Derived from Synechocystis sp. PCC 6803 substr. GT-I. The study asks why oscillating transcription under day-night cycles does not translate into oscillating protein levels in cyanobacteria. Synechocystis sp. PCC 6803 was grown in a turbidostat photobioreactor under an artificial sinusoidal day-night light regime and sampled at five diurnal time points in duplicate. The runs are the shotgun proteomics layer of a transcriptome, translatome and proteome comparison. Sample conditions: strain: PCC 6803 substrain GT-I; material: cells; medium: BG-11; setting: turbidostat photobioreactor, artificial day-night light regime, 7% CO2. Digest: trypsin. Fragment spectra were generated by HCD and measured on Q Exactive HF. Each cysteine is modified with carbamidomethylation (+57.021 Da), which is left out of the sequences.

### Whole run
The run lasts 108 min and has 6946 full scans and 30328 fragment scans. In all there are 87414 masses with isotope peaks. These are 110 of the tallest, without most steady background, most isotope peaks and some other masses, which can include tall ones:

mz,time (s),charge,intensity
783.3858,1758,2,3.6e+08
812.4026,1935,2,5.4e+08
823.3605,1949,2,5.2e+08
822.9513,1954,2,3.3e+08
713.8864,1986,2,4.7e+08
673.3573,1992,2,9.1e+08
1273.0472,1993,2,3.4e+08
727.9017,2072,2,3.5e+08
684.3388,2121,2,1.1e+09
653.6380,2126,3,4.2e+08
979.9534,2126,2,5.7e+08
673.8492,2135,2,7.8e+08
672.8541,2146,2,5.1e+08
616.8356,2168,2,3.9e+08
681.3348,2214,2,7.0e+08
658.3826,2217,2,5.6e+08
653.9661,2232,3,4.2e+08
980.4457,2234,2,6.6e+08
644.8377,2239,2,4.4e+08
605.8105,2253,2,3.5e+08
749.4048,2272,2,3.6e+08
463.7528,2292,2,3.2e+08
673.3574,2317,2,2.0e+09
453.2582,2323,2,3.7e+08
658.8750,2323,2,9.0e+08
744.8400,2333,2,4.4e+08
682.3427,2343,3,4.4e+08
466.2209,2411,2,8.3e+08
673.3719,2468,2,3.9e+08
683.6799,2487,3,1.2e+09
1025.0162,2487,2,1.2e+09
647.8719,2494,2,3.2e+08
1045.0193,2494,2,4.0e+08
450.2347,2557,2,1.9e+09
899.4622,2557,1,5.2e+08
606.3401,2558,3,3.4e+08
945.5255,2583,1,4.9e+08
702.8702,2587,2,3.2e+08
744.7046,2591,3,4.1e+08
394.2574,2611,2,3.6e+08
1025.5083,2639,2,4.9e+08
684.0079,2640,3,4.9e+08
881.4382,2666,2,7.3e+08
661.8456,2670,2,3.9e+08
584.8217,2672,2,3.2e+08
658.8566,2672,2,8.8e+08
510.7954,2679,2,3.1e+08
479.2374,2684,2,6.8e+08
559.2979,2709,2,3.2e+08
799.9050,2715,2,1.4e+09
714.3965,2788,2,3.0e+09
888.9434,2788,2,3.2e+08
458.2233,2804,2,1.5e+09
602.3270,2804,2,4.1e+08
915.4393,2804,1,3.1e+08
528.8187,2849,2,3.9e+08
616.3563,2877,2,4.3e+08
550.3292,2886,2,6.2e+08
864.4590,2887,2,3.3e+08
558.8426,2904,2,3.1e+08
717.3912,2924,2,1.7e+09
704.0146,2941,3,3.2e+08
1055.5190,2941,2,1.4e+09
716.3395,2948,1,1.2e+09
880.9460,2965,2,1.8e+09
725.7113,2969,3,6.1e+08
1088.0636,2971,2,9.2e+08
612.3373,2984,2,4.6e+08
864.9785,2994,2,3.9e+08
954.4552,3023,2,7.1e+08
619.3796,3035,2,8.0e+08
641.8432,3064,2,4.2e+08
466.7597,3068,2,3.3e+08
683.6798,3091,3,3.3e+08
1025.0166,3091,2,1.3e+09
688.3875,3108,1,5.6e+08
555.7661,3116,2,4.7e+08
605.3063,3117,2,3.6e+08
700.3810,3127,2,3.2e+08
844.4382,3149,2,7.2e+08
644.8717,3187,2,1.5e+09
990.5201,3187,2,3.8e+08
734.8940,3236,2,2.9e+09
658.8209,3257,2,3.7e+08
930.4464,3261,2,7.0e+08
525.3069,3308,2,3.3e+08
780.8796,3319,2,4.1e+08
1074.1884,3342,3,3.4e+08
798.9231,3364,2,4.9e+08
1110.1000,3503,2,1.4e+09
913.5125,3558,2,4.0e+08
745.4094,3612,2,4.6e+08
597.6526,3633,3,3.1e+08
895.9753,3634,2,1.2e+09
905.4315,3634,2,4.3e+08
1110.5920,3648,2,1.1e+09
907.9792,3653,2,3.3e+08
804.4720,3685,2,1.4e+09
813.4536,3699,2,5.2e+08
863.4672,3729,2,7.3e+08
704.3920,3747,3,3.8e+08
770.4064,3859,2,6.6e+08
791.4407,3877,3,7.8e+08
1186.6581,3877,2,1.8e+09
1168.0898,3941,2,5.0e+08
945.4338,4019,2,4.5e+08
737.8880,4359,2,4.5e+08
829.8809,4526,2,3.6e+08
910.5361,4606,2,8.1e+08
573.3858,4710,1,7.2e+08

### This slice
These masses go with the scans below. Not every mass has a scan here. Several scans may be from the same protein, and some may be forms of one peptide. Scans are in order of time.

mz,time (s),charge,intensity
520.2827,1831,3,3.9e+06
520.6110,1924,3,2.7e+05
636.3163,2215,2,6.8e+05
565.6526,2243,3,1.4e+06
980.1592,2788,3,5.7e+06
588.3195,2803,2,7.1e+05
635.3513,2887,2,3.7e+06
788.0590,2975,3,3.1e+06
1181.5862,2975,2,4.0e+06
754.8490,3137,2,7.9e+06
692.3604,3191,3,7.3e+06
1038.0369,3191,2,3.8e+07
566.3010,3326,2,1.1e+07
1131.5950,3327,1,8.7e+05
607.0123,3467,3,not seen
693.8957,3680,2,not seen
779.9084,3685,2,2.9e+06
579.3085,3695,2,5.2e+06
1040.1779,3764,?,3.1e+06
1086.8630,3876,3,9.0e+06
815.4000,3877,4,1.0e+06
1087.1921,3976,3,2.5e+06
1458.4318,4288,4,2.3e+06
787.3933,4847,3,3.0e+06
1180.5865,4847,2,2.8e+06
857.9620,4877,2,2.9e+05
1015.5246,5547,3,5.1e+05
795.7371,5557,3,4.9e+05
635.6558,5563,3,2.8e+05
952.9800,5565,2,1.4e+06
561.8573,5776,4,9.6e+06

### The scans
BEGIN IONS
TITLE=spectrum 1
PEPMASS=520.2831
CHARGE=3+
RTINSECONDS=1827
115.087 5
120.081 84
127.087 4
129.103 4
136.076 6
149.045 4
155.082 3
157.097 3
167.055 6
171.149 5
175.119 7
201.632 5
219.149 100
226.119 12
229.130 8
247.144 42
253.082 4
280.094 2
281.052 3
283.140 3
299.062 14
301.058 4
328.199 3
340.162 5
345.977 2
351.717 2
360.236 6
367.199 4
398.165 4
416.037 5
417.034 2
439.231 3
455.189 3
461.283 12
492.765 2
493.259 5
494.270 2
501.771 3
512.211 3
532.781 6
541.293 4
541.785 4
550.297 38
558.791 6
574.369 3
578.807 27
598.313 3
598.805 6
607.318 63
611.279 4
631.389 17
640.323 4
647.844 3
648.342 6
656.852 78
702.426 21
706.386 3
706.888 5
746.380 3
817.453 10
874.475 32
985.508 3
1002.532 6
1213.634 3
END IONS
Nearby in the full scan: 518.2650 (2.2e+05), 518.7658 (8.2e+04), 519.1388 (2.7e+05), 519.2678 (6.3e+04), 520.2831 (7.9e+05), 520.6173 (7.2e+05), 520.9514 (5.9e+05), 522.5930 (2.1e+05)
Marked peaks: 360.236: y(3), 461.283: y(4), 574.369: y(5), 631.389: y(6), 702.426: y(7), 351.717: y(7)(2+), 817.453: y(8), 874.475: y(9), 1002.532: y(10), 501.771: y(10)(2+), 550.297: y(11)(2+), 578.807: y(12)(2+), 1213.634: y(13), 607.318: y(13)(2+), 656.852: y(14)(2+), 706.386: y(15)(2+), 247.144: b(2), 129.103: y(1)-18, 985.508: y(10)-17, 492.765: y(10)-18(2+), 493.259: y(10)-17(2+), 541.293: y(11)-18(2+), 541.785: y(11)-17(2+), 598.313: y(13)-18(2+), 598.805: y(13)-17(2+), 647.844: y(14)-18(2+), 648.342: y(14)-17(2+), 328.199: b(3)-18, 219.149: a(2), 127.087: internal GP-28, 155.082: internal GP, 157.097: internal VG, 226.119: internal PQ, 283.140: internal GPQ, 340.162: internal GGPQ, 398.165: internal PQGD, 120.081: imm. F, 706.888: y(15)(2+) 13C
Hits:
  FVVGGPQGDAGLTGRK, 0.99

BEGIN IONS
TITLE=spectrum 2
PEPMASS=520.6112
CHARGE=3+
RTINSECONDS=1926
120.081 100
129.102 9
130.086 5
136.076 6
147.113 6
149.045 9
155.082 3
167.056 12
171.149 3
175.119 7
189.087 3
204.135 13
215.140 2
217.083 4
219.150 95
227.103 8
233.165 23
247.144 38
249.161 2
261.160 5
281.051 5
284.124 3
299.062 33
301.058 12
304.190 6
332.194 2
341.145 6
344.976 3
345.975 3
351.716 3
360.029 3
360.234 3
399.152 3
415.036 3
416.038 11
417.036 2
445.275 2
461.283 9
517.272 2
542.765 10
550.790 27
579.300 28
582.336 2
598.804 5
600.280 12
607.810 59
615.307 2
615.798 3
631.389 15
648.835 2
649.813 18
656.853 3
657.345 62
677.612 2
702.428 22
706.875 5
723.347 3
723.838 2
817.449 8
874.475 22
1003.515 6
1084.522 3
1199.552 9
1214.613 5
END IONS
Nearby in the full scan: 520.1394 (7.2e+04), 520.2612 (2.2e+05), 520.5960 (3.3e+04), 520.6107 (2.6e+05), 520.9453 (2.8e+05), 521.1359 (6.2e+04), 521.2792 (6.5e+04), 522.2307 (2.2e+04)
Against scan 1, this peptide measures about 0.98 Da heavier. Recurring here: scan 1's b(2), y(3), y(4), y(6), y(7), y(7)(2+), y(8) and y(9). Moved by the same mass, divided by the ion's charge: scan 1's y(10) to 1003.515, y(11)(2+) to 550.790, y(12)(2+) to 579.300, y(13) to 1214.613, y(13)(2+) to 607.810.
Marked peaks: 147.113: y(1), 360.234: y(3), 461.283: y(4), 631.389: y(6), 702.428: y(7), 351.716: y(7)(2+), 817.449: y(8), 874.475: y(9), 1003.515: y(10), 550.790: y(11)(2+), 579.300: y(12)(2+), 1214.613: y(13), 607.810: y(13)(2+), 657.345: y(14)(2+), 706.875: y(15)(2+), 247.144: b(2), 129.102: y(1)-18, 130.086: y(1)-17, 598.804: y(13)-18(2+), 648.835: y(14)-17(2+), 219.150: a(2), 155.082: internal GP, 215.140: internal LT, 227.103: internal PQ[+0.9840], 284.124: internal GPQ[+0.9840], 341.145: internal GGPQ[+0.9840], 399.152: internal PQ[+0.9840]GD, 120.081: imm. F
Hits:
  FVVGGPQ[+0.9840]GDAGLTGRK, 0.99

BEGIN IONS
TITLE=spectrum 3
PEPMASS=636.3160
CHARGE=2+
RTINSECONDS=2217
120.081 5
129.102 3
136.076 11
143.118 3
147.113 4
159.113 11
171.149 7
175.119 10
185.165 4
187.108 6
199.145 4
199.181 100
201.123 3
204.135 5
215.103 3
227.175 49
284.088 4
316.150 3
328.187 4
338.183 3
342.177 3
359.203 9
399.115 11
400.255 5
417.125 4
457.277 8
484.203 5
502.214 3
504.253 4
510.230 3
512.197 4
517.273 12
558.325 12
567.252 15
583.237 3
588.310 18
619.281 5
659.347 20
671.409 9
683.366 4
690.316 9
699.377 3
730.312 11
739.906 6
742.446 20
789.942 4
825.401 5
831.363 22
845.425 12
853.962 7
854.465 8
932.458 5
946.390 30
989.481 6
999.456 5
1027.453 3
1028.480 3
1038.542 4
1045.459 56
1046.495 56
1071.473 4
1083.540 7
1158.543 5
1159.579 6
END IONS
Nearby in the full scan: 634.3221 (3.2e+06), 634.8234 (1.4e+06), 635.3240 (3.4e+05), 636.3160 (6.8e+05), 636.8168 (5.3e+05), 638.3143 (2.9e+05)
Marked peaks: 175.119: y(1), 510.230: y(4), 567.252: y(5), 730.312: y(6), 831.363: y(7), 946.390: y(8), 1045.459: y(9), 1158.543: y(10), 227.175: b(2), 1027.453: y(9)-18, 199.181: a(2), 187.108: internal VD-28, 215.103: internal VD, 316.150: internal VDT, 328.187: internal IVD, 136.076: imm. Y
Hits:
  IIVDTYGGYS[+27.9949]R, 0.85
  other, 0.15

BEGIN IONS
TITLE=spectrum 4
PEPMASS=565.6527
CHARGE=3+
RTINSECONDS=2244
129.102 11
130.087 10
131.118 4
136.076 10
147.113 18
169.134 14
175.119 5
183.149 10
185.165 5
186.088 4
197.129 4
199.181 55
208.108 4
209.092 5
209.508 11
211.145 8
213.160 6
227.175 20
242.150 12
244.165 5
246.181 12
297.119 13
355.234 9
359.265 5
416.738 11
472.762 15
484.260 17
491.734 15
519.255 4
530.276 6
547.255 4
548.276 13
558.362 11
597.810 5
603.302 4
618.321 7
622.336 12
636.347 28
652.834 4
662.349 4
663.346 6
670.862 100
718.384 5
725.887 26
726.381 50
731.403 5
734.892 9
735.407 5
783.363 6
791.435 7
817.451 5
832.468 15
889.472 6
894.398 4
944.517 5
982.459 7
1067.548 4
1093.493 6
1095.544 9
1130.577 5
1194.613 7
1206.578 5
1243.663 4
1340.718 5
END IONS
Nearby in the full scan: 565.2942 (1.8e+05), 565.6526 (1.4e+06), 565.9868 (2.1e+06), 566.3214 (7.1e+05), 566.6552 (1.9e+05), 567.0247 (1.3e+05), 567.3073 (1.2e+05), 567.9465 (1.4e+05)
Marked peaks: 175.119: y(1), 1130.577: y(9), 1243.663: y(10), 622.336: y(10)(2+), 1340.718: y(11), 670.862: y(11)(2+), 734.892: y(12)(2+), 791.435: y(13)(2+), 227.175: b(2), 355.234: b(3), 662.349: y(11)-17(2+), 725.887: y(12)-18(2+), 726.381: y(12)-17(2+), 199.181: a(2), 169.134: internal PV-28, 183.149: internal PL-28, 197.129: internal PV, 211.145: internal PL, 242.150: internal LQ
Hits:
  LLQPLDPVWHHIAR, 0.65
  other, 0.35

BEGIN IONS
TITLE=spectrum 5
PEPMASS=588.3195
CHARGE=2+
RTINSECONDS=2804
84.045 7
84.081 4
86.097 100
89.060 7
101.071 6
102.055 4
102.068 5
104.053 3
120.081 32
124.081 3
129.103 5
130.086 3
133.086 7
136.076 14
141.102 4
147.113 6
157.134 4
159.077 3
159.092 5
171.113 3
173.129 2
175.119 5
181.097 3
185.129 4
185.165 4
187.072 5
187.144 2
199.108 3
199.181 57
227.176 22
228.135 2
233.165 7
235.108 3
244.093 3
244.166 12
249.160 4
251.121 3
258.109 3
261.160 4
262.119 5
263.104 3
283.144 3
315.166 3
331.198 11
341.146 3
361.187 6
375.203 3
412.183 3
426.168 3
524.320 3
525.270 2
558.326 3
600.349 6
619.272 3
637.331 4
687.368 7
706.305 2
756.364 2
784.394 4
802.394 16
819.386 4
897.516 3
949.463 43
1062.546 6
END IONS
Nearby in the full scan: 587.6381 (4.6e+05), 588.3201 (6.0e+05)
Marked peaks: 147.113: y(1), 244.166: y(2), 331.198: y(3), 558.326: y(5), 687.368: y(6), 802.394: y(7), 949.463: y(8), 1062.546: y(9), 227.176: b(2), 129.103: y(1)-18, 130.086: y(1)-17, 199.181: a(2), 228.135: internal NL, 233.165: internal LF-28, 235.108: internal FD-28, 244.093: internal EN, 261.160: internal LF, 263.104: internal FD, 315.166: internal NLS, 84.045: imm. E-18, 84.081: imm. K-17, 86.097: imm. L/I, 102.055: imm. E, 120.081: imm. F
Hits:
  LLFDENLSPK, 0.99

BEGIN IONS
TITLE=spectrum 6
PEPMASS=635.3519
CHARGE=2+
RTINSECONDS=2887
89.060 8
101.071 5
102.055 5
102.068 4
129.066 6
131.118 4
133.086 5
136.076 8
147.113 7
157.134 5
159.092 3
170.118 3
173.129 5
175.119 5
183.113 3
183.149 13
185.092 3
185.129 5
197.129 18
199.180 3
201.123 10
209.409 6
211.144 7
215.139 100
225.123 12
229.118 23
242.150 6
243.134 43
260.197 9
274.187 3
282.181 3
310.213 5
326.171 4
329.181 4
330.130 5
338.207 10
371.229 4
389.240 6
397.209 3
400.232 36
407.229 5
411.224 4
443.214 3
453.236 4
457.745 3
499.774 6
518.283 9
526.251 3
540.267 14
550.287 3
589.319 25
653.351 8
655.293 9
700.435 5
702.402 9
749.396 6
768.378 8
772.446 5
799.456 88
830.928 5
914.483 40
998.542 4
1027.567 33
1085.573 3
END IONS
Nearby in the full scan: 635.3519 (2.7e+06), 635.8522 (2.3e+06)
Marked peaks: 147.113: y(1), 260.197: y(2), 389.240: y(3), 518.283: y(4), 589.319: y(5), 702.402: y(6), 799.456: y(7), 400.232: y(7)(2+), 914.483: y(8), 457.745: y(8)(2+), 1027.567: y(9), 243.134: b(2), 371.229: y(3)-18, 225.123: b(2)-18, 338.207: b(3)-18, 453.236: b(4)-18, 550.287: b(5)-18, 102.055: a(1), 215.139: a(2), 157.134: internal IA-28, 183.149: internal PI-28, 185.129: internal IA, 201.123: internal ID-28, 211.144: internal PI, 229.118: internal ID, 282.181: internal PIA, 326.171: internal IDP, 330.130: internal AEE, 397.209: internal DPIA, 411.224: internal PIAE, 443.214: internal IAEE, 540.267: internal PIAEE, 653.351: internal PIAEEI
Hits:
  EIIDPIAEEIK, 0.99

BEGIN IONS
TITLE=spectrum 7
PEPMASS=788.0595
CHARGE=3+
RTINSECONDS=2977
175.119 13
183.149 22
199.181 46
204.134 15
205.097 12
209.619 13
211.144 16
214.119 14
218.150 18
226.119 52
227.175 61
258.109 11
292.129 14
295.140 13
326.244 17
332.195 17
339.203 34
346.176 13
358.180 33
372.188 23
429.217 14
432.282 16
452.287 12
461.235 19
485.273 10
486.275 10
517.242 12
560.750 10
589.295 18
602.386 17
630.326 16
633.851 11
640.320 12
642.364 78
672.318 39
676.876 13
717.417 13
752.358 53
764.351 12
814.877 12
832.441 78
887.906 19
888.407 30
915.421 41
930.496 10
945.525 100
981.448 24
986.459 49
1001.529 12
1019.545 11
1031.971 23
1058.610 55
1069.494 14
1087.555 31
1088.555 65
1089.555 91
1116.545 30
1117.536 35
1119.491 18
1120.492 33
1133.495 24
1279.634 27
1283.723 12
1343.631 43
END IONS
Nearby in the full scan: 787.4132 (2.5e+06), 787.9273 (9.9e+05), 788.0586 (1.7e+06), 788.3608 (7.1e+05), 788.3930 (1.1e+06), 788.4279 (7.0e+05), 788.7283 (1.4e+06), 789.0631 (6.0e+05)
Marked peaks: 204.134: y(2), 332.195: y(3), 461.235: y(4), 589.295: y(5), 752.358: y(6), 915.421: y(7), 986.459: y(8), 1133.495: y(9), 1343.631: y(11), 672.318: y(11)(2+), 227.175: b(2), 326.244: b(3), 1019.545: b(9), 1069.494: y(9)-64, 1279.634: y(11)-64, 640.320: y(11)-64(2+), 930.496: b(8)-18, 1001.529: b(9)-18, 199.181: a(2), 358.180: internal PLM[+15.9949], 429.217: internal APLM[+15.9949]
Hits:
  LLVYTEQTAPLM[+15.9949]AYYQEQGK, 0.99

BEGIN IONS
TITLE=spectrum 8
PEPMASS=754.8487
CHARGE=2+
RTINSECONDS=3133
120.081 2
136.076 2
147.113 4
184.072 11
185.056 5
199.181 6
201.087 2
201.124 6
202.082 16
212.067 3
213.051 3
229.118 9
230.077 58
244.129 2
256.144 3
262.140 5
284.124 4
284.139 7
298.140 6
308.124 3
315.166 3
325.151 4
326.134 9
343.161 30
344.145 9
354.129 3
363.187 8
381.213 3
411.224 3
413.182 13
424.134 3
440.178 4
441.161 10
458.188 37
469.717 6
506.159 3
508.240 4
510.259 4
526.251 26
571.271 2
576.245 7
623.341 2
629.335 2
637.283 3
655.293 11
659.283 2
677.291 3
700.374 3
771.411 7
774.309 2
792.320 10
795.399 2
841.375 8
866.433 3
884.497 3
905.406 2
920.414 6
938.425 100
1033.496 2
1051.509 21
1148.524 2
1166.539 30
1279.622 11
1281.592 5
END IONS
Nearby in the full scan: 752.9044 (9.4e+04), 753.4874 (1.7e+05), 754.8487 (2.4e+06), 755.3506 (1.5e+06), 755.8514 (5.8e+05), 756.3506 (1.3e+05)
Marked peaks: 147.113: y(1), 262.140: y(2), 363.187: y(3), 526.251: y(4), 655.293: y(5), 841.375: y(6), 938.425: y(7), 469.717: y(7)(2+), 1051.509: y(8), 1166.539: y(9), 1279.622: y(10), 230.077: b(2), 343.161: b(3), 458.188: b(4), 571.271: b(5), 244.129: y(2)-18, 508.240: y(4)-18, 637.283: y(5)-18, 920.414: y(7)-18, 1033.496: y(8)-18, 1148.524: y(9)-18, 212.067: b(2)-18, 213.051: b(2)-17, 325.151: b(3)-18, 326.134: b(3)-17, 440.178: b(4)-18, 441.161: b(4)-17, 202.082: a(2), 315.166: a(3), 201.124: internal DL-28, 229.118: internal DL, 256.144: internal PW-28, 284.139: internal PW, 344.145: internal DLD, 413.182: internal PWE, 576.245: internal PWEY, 677.291: internal PWEYT, 792.320: internal PWEYTD, 136.076: imm. Y
Hits:
  NDLDLPWEYTDK, 0.99

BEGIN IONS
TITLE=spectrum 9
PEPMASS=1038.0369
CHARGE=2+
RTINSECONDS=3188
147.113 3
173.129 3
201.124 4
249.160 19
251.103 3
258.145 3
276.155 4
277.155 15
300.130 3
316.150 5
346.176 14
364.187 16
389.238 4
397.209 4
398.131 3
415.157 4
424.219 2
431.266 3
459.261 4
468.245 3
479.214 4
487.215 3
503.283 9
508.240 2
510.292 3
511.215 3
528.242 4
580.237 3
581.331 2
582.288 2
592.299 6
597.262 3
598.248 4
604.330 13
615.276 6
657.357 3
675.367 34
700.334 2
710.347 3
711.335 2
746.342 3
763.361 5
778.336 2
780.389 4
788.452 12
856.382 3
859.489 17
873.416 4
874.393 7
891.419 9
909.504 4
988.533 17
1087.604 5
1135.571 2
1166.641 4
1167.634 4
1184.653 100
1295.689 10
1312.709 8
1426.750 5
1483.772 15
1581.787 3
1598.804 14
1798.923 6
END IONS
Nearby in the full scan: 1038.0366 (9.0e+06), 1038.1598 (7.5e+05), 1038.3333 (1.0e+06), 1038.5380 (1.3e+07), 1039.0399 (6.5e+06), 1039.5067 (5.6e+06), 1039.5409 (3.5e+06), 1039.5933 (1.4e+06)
Marked peaks: 147.113: y(1), 276.155: y(2), 389.238: y(3), 503.283: y(4), 604.330: y(5), 675.367: y(6), 788.452: y(7), 859.489: y(8), 988.533: y(9), 1087.604: y(10), 1184.653: y(11), 1312.709: y(12), 1426.750: y(13), 1483.772: y(14), 1598.804: y(15), 1798.923: y(17), 277.155: b(2), 364.187: b(3), 592.299: b(5), 763.361: b(7), 891.419: b(8), 258.145: y(2)-18, 657.357: y(6)-18, 1166.641: y(11)-18, 1167.634: y(11)-17, 1295.689: y(12)-17, 1581.787: y(15)-17, 346.176: b(3)-18, 459.261: b(4)-18, 746.342: b(7)-17, 873.416: b(8)-18, 874.393: b(8)-17, 249.160: a(2), 173.129: internal SL-28, 201.124: internal SL, 251.103: internal YS, 300.130: internal GNQ, 316.150: internal SLD, 397.209: internal PVEA, 415.157: internal DGNQ, 479.214: internal YSLD, 510.292: internal PVEAI, 581.331: internal PVEAIA
Hits:
  LYSLDGNQPVEAIATNLEK, 0.99

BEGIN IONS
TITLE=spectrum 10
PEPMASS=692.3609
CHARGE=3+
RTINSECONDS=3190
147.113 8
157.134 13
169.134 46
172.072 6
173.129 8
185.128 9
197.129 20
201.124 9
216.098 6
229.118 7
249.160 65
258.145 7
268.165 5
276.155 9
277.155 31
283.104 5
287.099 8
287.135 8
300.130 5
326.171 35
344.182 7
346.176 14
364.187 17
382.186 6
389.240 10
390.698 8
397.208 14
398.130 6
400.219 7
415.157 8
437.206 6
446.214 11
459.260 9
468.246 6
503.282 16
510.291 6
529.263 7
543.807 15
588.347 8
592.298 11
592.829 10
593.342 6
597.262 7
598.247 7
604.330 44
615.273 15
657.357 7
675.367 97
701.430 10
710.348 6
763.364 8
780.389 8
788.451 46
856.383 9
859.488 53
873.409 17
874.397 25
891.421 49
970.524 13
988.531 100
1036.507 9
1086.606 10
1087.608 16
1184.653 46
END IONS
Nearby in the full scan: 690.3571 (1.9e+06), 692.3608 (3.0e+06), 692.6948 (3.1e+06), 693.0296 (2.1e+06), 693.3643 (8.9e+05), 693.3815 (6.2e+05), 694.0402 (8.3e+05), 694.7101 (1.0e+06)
The same neutral mass as scan 9, at another charge and at about the same time. The peaks in common include scan 9's y(4), y(5), y(6), y(7), y(8), y(9), y(10) and y(11).
Marked peaks: 147.113: y(1), 276.155: y(2), 389.240: y(3), 503.282: y(4), 604.330: y(5), 675.367: y(6), 788.451: y(7), 859.488: y(8), 988.531: y(9), 1087.608: y(10), 1184.653: y(11), 592.829: y(11)(2+), 277.155: b(2), 364.187: b(3), 592.298: b(5), 763.364: b(7), 891.421: b(8), 258.145: y(2)-18, 657.357: y(6)-18, 970.524: y(9)-18, 346.176: b(3)-18, 459.260: b(4)-18, 873.409: b(8)-18, 874.397: b(8)-17, 249.160: a(2), 157.134: internal AI-28, 169.134: internal PV-28, 172.072: internal GN, 173.129: internal SL-28, 185.128: internal AI, 197.129: internal PV, 201.124: internal SL, 216.098: internal TN, 229.118: internal LD, 287.099: internal DGN, 287.135: internal ATN, 300.130: internal GNQ, 326.171: internal PVE, 397.208: internal PVEA, 400.219: internal IATN, 415.157: internal DGNQ, 510.291: internal PVEAI
Hits:
  LYSLDGNQPVEAIATNLEK, 0.99

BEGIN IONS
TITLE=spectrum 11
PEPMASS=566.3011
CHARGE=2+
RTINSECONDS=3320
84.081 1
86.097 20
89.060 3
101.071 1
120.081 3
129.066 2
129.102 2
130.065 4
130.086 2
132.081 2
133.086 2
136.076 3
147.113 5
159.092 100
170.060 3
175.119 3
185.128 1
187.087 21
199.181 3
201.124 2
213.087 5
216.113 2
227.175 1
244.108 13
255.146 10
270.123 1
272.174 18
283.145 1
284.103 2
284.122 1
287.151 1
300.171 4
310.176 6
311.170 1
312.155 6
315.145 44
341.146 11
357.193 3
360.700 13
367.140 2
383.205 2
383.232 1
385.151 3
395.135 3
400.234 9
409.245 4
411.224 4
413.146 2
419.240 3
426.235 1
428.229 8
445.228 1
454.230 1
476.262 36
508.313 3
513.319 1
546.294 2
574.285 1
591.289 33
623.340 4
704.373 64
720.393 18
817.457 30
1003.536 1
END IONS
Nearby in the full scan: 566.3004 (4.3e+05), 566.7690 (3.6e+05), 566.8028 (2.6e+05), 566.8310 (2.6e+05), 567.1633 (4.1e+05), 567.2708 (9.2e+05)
Marked peaks: 175.119: y(1), 272.174: y(2), 419.240: y(3), 476.262: y(4), 591.289: y(5), 704.373: y(6), 817.457: y(7), 1003.536: y(8), 129.066: b(2), 315.145: b(3), 428.229: b(4), 255.146: y(2)-17, 101.071: a(2), 287.151: a(3), 400.234: a(4), 199.181: internal IL-28, 216.113: internal GW-28, 227.175: internal IL, 244.108: internal GW, 300.171: internal WI, 357.193: internal GWI, 86.097: imm. L/I, 120.081: imm. F, 159.092: imm. W
Hits:
  AGWILDGFPR, 0.99

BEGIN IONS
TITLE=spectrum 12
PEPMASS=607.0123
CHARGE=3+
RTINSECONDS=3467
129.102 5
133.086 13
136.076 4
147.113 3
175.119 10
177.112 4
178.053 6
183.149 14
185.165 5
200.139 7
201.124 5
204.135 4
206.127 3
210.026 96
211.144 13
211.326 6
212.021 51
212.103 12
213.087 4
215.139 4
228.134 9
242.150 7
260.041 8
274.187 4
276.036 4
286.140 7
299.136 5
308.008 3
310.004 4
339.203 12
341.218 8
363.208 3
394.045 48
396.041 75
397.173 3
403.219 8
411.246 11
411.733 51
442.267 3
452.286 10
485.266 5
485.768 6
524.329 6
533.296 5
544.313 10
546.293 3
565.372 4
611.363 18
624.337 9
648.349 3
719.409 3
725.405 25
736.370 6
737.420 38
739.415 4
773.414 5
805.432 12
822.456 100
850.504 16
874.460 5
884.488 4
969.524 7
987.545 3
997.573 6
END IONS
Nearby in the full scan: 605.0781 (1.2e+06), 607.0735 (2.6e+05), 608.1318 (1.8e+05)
Marked peaks: 175.119: y(1), 274.187: y(2), 411.246: y(3), 206.127: y(3)(2+), 524.329: y(4), 611.363: y(5), 725.405: y(6), 363.208: y(6)(2+), 822.456: y(7), 411.733: y(7)(2+), 969.524: y(8), 485.266: y(8)(2+), 211.144: b(2), 452.286: b(4), 565.372: b(5), 737.420: b(7), 850.504: b(8), 997.573: b(9), 805.432: y(7)-17, 403.219: y(7)-17(2+), 533.296: y(9)-17(2+), 719.409: b(7)-18, 183.149: a(2), 201.124: internal SL, 212.103: internal PN, 242.150: internal IQ, 286.140: internal LGD, 299.136: internal PNS, 339.203: internal PIQ, 624.337: internal PIQLGD, 648.349: internal PNSLHV, 485.768: y(8)(2+) 13C
Hits:
  LPIQLGDLFPNSLHVR, 0.98
Further peaks fit a co-eluting peptide: NLITPMALWR [z=2] - 228.134: b(2), 341.218: b(3), 442.267: b(4), 773.414: y(6), 874.460: y(7), 987.545: y(8)

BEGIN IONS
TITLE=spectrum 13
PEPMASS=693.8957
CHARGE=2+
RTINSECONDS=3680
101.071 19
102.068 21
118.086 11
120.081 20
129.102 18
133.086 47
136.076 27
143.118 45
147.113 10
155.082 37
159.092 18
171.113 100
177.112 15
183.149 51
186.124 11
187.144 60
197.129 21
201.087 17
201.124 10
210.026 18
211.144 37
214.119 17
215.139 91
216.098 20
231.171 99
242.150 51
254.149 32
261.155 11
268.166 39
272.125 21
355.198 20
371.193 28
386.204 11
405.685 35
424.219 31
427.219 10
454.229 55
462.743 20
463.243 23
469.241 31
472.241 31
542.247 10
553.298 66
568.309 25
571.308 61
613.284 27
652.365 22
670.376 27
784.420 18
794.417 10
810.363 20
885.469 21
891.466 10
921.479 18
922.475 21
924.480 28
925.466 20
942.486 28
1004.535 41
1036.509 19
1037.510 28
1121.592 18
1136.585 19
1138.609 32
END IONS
Marked peaks: 118.086: y(1), 231.171: y(2), 171.113: b(2), 242.150: b(3), 371.193: b(4), 472.241: b(5), 571.308: b(6), 670.376: b(7), 784.420: b(8), 885.469: b(9), 942.486: b(10), 454.229: b(5)-18, 553.298: b(6)-18, 652.365: b(7)-18, 924.480: b(10)-18, 925.466: b(10)-17, 1138.609: b(12)-18, 143.118: a(2), 272.125: internal AAE, 386.204: internal NTGL
Hits:
  VAAETVVNTGLTLV, 0.99

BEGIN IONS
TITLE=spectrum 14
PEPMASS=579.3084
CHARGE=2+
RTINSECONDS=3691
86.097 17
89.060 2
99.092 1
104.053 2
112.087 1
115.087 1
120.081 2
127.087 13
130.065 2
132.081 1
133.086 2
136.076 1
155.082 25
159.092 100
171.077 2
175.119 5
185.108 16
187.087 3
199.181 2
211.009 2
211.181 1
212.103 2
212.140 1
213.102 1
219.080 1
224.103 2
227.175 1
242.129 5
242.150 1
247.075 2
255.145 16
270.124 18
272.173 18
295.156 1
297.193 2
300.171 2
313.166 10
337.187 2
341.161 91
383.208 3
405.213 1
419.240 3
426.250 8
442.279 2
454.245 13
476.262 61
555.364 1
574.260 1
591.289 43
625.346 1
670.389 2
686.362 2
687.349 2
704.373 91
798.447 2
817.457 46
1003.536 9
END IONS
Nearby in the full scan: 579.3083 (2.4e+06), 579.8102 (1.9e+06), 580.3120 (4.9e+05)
Relative to scan 11, the neutral mass is about 26.01 Da heavier. The peaks in common include scan 11's y(1), y(2), y(3), y(4), y(5), y(6), y(7) and y(8). Moved by the same mass: scan 11's b(2) to 155.082, b(3) to 341.161, b(4) to 454.245.
Marked peaks: 175.119: y(1), 272.173: y(2), 419.240: y(3), 476.262: y(4), 591.289: y(5), 704.373: y(6), 817.457: y(7), 1003.536: y(8), 155.082: b(2), 341.161: b(3), 454.245: b(4), 255.145: y(2)-17, 574.260: y(5)-17, 686.362: y(6)-18, 687.349: y(6)-17, 127.087: a(2), 313.166: a(3), 426.250: a(4), 199.181: internal IL-28, 227.175: internal IL, 300.171: internal WI, 86.097: imm. L/I, 112.087: imm. R-17, 120.081: imm. F, 159.092: imm. W
Hits:
  [+26.0157]-AGWILDGFPR, 0.90

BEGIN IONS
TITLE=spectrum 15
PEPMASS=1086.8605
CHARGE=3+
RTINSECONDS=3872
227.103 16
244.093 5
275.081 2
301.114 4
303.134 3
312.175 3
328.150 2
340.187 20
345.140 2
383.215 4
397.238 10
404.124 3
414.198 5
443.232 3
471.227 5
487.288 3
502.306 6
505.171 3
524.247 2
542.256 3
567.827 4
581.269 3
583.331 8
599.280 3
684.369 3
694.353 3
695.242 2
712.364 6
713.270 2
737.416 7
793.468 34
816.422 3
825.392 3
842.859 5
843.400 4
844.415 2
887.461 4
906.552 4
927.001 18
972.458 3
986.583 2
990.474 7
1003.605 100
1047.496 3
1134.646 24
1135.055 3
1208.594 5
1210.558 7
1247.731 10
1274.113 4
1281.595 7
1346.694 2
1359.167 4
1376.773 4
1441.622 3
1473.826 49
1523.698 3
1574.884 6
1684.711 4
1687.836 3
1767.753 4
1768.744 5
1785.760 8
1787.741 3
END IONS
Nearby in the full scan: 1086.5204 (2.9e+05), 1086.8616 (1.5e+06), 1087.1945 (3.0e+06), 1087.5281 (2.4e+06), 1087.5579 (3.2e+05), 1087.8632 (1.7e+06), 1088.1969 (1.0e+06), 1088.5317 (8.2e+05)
Marked peaks: 312.175: y(2), 383.215: y(3), 583.331: y(5), 793.468: y(7), 397.238: y(7)(2+), 906.552: y(8), 1003.605: y(9), 502.306: y(9)(2+), 1134.646: y(10), 567.827: y(10)(2+), 1247.731: y(11), 1376.773: y(12), 1473.826: y(13), 737.416: y(13)(2+), 1574.884: y(14), 1135.055: y(20)(2+), 1208.594: y(21)(2+), 1274.113: y(22)(2+), 1359.167: y(24)(2+), 414.198: b(5), 542.256: b(6), 599.280: b(7), 712.364: b(8), 843.400: b(9), 990.474: b(10), 1047.496: b(11), 1210.558: b(12), 1281.595: b(13), 1441.622: b(14), 1684.711: b(16), 1785.760: b(17), 986.583: y(9)-17, 524.247: b(6)-18, 581.269: b(7)-18, 694.353: b(8)-18, 825.392: b(9)-18, 972.458: b(10)-18, 1767.753: b(17)-18, 1768.744: b(17)-17, 684.369: a(8), 227.103: internal PE, 244.093: internal DQ, 275.081: internal CN, 301.114: internal GDQ, 328.150: internal ETP, 340.187: internal PEL, 345.140: internal NET, 404.124: internal CNE, 471.227: internal PELM, 505.171: internal CNET
Hits:
  IGAGDQGLMFGYACNETPELMPLPISLAHR, 0.99

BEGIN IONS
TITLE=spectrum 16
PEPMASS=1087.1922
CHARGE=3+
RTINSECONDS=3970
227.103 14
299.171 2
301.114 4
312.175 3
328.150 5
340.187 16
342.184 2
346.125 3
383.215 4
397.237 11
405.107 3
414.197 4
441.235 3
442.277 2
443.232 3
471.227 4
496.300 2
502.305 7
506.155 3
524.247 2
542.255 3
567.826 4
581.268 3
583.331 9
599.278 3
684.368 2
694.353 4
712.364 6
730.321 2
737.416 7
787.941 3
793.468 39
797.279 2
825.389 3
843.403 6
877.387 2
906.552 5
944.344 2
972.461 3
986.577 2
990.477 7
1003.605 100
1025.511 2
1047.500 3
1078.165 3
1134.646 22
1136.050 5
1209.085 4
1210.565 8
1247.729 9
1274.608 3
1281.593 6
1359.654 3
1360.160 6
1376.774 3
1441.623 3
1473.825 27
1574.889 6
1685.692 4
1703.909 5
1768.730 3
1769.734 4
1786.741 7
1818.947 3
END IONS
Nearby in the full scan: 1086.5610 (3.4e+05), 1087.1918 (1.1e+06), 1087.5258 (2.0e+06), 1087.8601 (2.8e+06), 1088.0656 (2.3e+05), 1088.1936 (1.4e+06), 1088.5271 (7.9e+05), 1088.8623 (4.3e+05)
Relative to scan 15, the neutral mass is about 1.00 Da heavier. Recurring here: that scan's y(9), y(9)(2+), y(10), y(10)(2+), y(11), y(12), y(13) and y(13)(2+). Moved by the same mass, divided by the ion's charge: scan 15's b(16) to 1685.692, b(17) to 1786.741, y(21)(2+) to 1209.085, y(22)(2+) to 1274.608, y(24)(2+) to 1359.654.
Marked peaks: 312.175: y(2), 383.215: y(3), 496.300: y(4), 583.331: y(5), 793.468: y(7), 397.237: y(7)(2+), 906.552: y(8), 1003.605: y(9), 502.305: y(9)(2+), 1134.646: y(10), 567.826: y(10)(2+), 1247.729: y(11), 1376.774: y(12), 1473.825: y(13), 737.416: y(13)(2+), 787.941: y(14)(2+), 1703.909: y(15), 1818.947: y(16), 1025.511: y(18)(2+), 1209.085: y(21)(2+), 1274.608: y(22)(2+), 1359.654: y(24)(2+), 299.171: b(4), 414.197: b(5), 542.255: b(6), 599.278: b(7), 712.364: b(8), 843.403: b(9), 990.477: b(10), 1047.500: b(11), 1210.565: b(12), 1281.593: b(13), 1441.623: b(14), 1685.692: b(16), 1786.741: b(17), 986.577: y(9)-17, 524.247: b(6)-18, 581.268: b(7)-18, 694.353: b(8)-18, 825.389: b(9)-18, 972.461: b(10)-18, 1768.730: b(17)-18, 684.368: a(8), 227.103: internal PE, 301.114: internal GDQ, 328.150: internal ETP, 340.187: internal PEL, 342.184: internal LMP, 346.125: internal N[+0.9840]ET, 405.107: internal CN[+0.9840]E, 441.235: internal TPEL, 471.227: internal PELM, 506.155: internal CN[+0.9840]ET, 1360.160: y(24)(2+) 13C, 1769.734: b(17)-18 13C
Hits:
  IGAGDQGLMFGYACN[+0.9840]ETPELMPLPISLAHR, 0.99

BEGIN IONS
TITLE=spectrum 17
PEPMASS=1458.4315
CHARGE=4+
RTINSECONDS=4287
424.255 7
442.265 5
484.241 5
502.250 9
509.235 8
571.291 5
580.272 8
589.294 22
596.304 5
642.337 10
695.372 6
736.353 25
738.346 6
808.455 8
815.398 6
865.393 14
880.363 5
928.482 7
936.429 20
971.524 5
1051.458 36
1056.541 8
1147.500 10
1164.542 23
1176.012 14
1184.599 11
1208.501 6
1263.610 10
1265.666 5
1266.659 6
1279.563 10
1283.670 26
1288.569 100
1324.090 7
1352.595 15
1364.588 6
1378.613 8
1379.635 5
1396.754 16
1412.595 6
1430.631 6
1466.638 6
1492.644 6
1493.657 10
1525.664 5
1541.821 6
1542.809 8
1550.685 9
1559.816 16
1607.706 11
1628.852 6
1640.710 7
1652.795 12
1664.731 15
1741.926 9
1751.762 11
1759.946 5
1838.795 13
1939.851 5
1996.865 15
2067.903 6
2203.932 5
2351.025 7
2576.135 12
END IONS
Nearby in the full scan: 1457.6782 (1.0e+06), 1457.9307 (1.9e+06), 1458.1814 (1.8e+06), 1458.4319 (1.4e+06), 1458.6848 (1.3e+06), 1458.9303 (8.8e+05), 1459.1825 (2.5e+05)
Marked peaks: none made
Hits: unknown

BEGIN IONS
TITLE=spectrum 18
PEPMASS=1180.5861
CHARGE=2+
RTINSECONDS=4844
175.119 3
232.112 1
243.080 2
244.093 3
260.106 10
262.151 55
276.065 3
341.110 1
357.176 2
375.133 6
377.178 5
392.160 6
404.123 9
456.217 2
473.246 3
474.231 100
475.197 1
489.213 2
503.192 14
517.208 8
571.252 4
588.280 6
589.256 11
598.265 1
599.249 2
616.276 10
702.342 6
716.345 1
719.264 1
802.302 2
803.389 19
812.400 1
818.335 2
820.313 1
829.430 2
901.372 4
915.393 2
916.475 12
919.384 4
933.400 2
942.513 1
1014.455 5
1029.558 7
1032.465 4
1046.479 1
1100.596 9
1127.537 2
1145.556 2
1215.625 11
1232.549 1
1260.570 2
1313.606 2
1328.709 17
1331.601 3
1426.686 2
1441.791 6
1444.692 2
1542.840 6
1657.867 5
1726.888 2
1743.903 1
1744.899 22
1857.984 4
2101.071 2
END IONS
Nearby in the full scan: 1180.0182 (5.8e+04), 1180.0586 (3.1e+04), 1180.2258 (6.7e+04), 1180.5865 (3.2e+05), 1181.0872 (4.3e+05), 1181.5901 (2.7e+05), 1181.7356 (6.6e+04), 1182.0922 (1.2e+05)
Marked peaks: 175.119: y(1), 262.151: y(2), 377.178: y(3), 474.231: y(4), 589.256: y(5), 702.342: y(6), 803.389: y(7), 916.475: y(8), 1029.558: y(9), 1100.596: y(10), 1215.625: y(11), 1328.709: y(12), 1441.791: y(13), 1542.840: y(14), 1657.867: y(15), 829.430: y(15)(2+), 1744.899: y(16), 1857.984: y(17), 2101.071: y(19), 260.106: b(2), 375.133: b(3), 503.192: b(4), 616.276: b(5), 818.335: b(7), 919.384: b(8), 1032.465: b(9), 1145.556: b(10), 1260.570: b(11), 1444.692: b(13), 456.217: y(4)-18, 571.252: y(5)-18, 1726.888: y(16)-18, 598.265: b(5)-18, 599.249: b(5)-17, 901.372: b(8)-18, 1014.455: b(9)-18, 1127.537: b(10)-18, 1313.606: b(12)-18, 1426.686: b(13)-18, 232.112: a(2), 475.197: a(4), 588.280: a(5), 244.093: internal DQ, 276.065: internal CD, 357.176: internal DQI, 404.123: internal CDQ, 517.208: internal CDQI
Hits:
  VCDQISDTILDALLTLDPN[+0.9840]SR, 0.99

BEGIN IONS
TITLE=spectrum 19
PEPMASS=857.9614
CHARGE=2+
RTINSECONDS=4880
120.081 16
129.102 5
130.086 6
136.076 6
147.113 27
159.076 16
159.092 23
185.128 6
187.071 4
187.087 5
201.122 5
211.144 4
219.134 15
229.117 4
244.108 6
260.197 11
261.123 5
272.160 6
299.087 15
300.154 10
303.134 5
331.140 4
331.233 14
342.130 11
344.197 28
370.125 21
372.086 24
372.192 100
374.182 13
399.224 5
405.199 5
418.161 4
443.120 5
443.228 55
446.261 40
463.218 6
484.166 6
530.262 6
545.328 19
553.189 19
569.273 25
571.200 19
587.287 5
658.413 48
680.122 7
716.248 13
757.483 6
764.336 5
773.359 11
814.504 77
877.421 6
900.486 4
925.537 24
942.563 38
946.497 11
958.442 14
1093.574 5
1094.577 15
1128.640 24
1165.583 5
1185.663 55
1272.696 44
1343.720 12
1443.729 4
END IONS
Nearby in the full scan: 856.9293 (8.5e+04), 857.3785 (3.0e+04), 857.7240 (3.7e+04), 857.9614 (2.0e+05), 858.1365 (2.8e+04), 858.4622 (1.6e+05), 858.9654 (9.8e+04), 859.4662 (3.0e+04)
Marked peaks: 147.113: y(1), 260.197: y(2), 331.233: y(3), 446.261: y(4), 545.328: y(5), 658.413: y(6), 757.483: y(7), 814.504: y(8), 942.563: y(9), 1128.640: y(10), 1185.663: y(11), 1272.696: y(12), 1343.720: y(13), 372.192: b(3), 443.228: b(4), 530.262: b(5), 587.287: b(6), 773.359: b(7), 958.442: b(9), 129.102: y(1)-18, 130.086: y(1)-17, 925.537: y(9)-17, 569.273: b(6)-18, 344.197: a(3), 159.076: internal AS, 185.128: internal IA, 187.071: internal DA, 244.108: internal GW, 272.160: internal IAS, 300.154: internal DAL, 331.140: internal SGW, 399.224: internal LVDA, 120.081: imm. F, 159.092: imm. W
Hits:
  [-17.0265]-QFIASGWQGVLVDALK, 0.99

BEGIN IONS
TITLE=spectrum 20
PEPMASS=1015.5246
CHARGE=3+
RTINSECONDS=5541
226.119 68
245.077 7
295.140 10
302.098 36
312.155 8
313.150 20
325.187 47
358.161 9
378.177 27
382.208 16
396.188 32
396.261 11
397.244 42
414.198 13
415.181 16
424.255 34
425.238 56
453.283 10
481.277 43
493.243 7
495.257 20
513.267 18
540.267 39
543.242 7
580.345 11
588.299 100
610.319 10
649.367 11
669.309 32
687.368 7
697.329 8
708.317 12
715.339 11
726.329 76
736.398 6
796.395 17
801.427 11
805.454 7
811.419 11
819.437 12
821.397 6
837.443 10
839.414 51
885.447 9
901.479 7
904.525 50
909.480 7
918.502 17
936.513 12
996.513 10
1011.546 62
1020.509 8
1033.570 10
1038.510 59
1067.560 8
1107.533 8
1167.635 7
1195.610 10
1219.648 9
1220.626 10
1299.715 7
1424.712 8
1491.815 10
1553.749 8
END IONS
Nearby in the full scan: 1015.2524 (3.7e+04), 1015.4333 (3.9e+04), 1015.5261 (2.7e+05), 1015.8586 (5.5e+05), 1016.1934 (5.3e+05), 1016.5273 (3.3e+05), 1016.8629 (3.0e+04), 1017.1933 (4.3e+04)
Marked peaks: 588.299: y(6), 687.368: y(7), 1011.546: y(10), 1167.635: y(12), 1491.815: y(15), 312.155: b(3), 425.238: b(4), 540.267: b(5), 669.309: b(6), 726.329: b(7), 839.414: b(8), 1038.510: b(10), 1424.712: b(13), 1553.749: b(14), 708.317: b(7)-18, 821.397: b(8)-18, 1107.533: b(11)-18, 1220.626: b(12)-18, 397.244: a(4), 811.419: a(8), 226.119: internal PQ, 245.077: internal DE, 295.140: internal PQS-18, 302.098: internal DEG, 313.150: internal PQS, 325.187: internal PQV, 358.161: internal IDE, 382.208: internal PQVG, 414.198: internal PQST, 415.181: internal IDEG, 424.255: internal VPLN, 481.277: internal PQVGV, 513.267: internal PQSTV, 649.367: internal PLNVPQ
Hits:
  [-17.0265]-QSLIDEGIQASLWEPQVGVPLNVPQSTVG, 0.90

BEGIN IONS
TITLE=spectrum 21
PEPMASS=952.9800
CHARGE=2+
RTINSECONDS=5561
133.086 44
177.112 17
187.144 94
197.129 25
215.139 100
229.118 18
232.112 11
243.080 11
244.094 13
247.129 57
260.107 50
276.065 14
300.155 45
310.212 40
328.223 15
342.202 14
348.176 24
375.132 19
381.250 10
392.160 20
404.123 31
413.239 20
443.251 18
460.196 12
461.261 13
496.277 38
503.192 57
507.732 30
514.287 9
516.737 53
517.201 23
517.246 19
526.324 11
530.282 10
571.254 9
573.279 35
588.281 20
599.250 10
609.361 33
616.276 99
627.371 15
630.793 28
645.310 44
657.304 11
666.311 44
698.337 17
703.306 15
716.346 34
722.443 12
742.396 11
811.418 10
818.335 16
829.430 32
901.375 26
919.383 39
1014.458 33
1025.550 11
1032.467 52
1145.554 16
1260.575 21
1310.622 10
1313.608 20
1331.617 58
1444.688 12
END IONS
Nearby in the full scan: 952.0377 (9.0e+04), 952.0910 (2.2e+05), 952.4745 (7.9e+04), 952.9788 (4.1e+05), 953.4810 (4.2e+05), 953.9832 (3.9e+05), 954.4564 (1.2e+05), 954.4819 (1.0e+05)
Compared with scan 18, the neutral mass is about 455.21 Da lighter. Recurring here: that scan's b(4), b(5), b(7), b(8), b(9), b(10), b(11) and b(13). Moved by the same mass: scan 18's y(6) to 247.129 (y(2) here), y(7) to 348.176 (y(3) here), y(8) to 461.261 (y(4) here).
Marked peaks: 247.129: y(2), 348.176: y(3), 461.261: y(4), 260.107: b(2), 375.132: b(3), 503.192: b(4), 616.276: b(5), 703.306: b(6), 818.335: b(7), 919.383: b(8), 1032.467: b(9), 1145.554: b(10), 1260.575: b(11), 1331.617: b(12), 1444.688: b(13), 229.118: y(2)-18, 443.251: y(4)-18, 627.371: y(6)-18, 742.396: y(7)-18, 599.250: b(5)-17, 901.375: b(8)-18, 1014.458: b(9)-18, 1313.608: b(12)-18, 232.112: a(2), 588.281: a(5), 300.155: internal LDA, 310.212: internal TIL-18, 328.223: internal TIL, 342.202: internal ILD, 404.123: internal CDQ, 413.239: internal ILDA
Hits:
  VCDQISDTILDALLTLD, 0.99

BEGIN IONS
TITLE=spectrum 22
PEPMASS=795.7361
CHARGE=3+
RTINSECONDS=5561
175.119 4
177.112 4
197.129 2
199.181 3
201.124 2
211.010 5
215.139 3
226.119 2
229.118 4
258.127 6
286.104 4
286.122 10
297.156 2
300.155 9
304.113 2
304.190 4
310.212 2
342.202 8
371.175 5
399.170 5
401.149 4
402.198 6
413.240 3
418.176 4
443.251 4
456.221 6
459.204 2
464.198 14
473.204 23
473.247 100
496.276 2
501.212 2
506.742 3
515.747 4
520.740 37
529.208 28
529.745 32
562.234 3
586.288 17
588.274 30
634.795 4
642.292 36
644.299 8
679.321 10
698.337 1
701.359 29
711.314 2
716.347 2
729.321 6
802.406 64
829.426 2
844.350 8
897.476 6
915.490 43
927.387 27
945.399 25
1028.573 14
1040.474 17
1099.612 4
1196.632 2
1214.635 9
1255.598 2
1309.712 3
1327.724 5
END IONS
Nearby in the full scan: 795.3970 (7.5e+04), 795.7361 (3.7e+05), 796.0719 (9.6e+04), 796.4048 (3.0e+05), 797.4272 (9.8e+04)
Marked peaks: 175.119: y(1), 473.247: y(4), 588.274: y(5), 701.359: y(6), 802.406: y(7), 915.490: y(8), 1028.573: y(9), 1099.612: y(10), 1214.635: y(11), 1327.724: y(12), 286.122: b(2), 401.149: b(3), 529.208: b(4), 642.292: b(5), 729.321: b(6), 844.350: b(7), 945.399: b(8), 456.221: y(4)-17, 897.476: y(8)-18, 1196.632: y(11)-18, 1309.712: y(12)-18, 711.314: b(6)-18, 927.387: b(8)-18, 1040.474: b(9)-18, 258.127: a(2), 501.212: a(4), 197.129: internal TI-18, 201.124: internal IS, 215.139: internal TI, 229.118: internal LD, 286.104: internal SDT-18, 300.155: internal LDA, 304.113: internal SDT, 342.202: internal ILD, 413.240: internal ILDA, 443.251: internal DTIL
Hits:
  [+26.0157]-VCDQISDTILDALLTLDPNSR, 0.85
  other, 0.15

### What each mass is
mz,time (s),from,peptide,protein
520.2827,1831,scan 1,FVVGGPQGDAGLTGRK,metK
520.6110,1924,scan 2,FVVGGPQ[+0.9840]GDAGLTGRK,metK
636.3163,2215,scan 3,IIVDTYGGYS[+27.9949]R,metK
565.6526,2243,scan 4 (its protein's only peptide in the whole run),LLQPLDPVWHHIAR (uncertain),"Slr1174 protein (P74256), if the peptide is right (rests on one peptide)"
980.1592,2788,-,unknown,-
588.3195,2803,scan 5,LLFDENLSPK,Sll1400 protein (P72615)
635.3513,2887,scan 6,EIIDPIAEEIK,slr0427
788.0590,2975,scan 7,LLVYTEQTAPLM[+15.9949]AYYQEQGK,adk1
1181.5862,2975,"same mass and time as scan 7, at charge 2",LLVYTEQTAPLM[+15.9949]AYYQEQGK,adk1
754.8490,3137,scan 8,NDLDLPWEYTDK,metK
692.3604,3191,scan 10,LYSLDGNQPVEAIATNLEK,adk1
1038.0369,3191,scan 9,LYSLDGNQPVEAIATNLEK,adk1
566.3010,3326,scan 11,AGWILDGFPR,adk1
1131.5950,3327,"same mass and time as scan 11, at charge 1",AGWILDGFPR,adk1
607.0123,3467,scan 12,LPIQLGDLFPNSLHVR,Sll1400 protein (P72615)
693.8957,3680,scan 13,VAAETVVNTGLTLV,metK
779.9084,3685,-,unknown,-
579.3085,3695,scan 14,[+26.0157]-AGWILDGFPR,adk1
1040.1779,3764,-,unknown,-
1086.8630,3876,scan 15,IGAGDQGLMFGYACNETPELMPLPISLAHR,metK
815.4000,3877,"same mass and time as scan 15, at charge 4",IGAGDQGLMFGYACNETPELMPLPISLAHR,metK
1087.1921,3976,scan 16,IGAGDQGLMFGYACN[+0.9840]ETPELMPLPISLAHR,metK
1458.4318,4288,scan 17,unknown,-
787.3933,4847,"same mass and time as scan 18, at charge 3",VCDQISDTILDALLTLDPN[+0.9840]SR,metK
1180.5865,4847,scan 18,VCDQISDTILDALLTLDPN[+0.9840]SR,metK
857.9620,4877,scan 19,[-17.0265]-QFIASGWQGVLVDALK,bioU
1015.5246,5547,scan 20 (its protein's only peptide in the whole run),[-17.0265]-QSLIDEGIQASLWEPQVGVPLNVPQSTVG,Sll0157 protein (Q55571) (rests on one peptide)
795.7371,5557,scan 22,[+26.0157]-VCDQISDTILDALLTLDPNSR,metK
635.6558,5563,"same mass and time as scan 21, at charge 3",VCDQISDTILDALLTLD,metK
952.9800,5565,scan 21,VCDQISDTILDALLTLD,metK
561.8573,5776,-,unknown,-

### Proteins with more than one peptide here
- Scans 1, 2, 3, 8, 13, 15, 16, 18, 21 and 22: 7 peptides of S-adenosylmethionine synthase (metK, P72871). These scans cover residues 26-60, 132-161, 258-284 and 398-409 of its 426 residues.
- Scans 5 and 12: 2 peptides of Sll1400 protein (sll1400, P72615). These scans cover residues 3-28 of its 113 residues.
- Scans 7, 9, 10, 11 and 14: 3 peptides of Adenylate kinase 1 (adk1, P73302). These scans cover residues 83-92 and 145-183 of its 187 residues.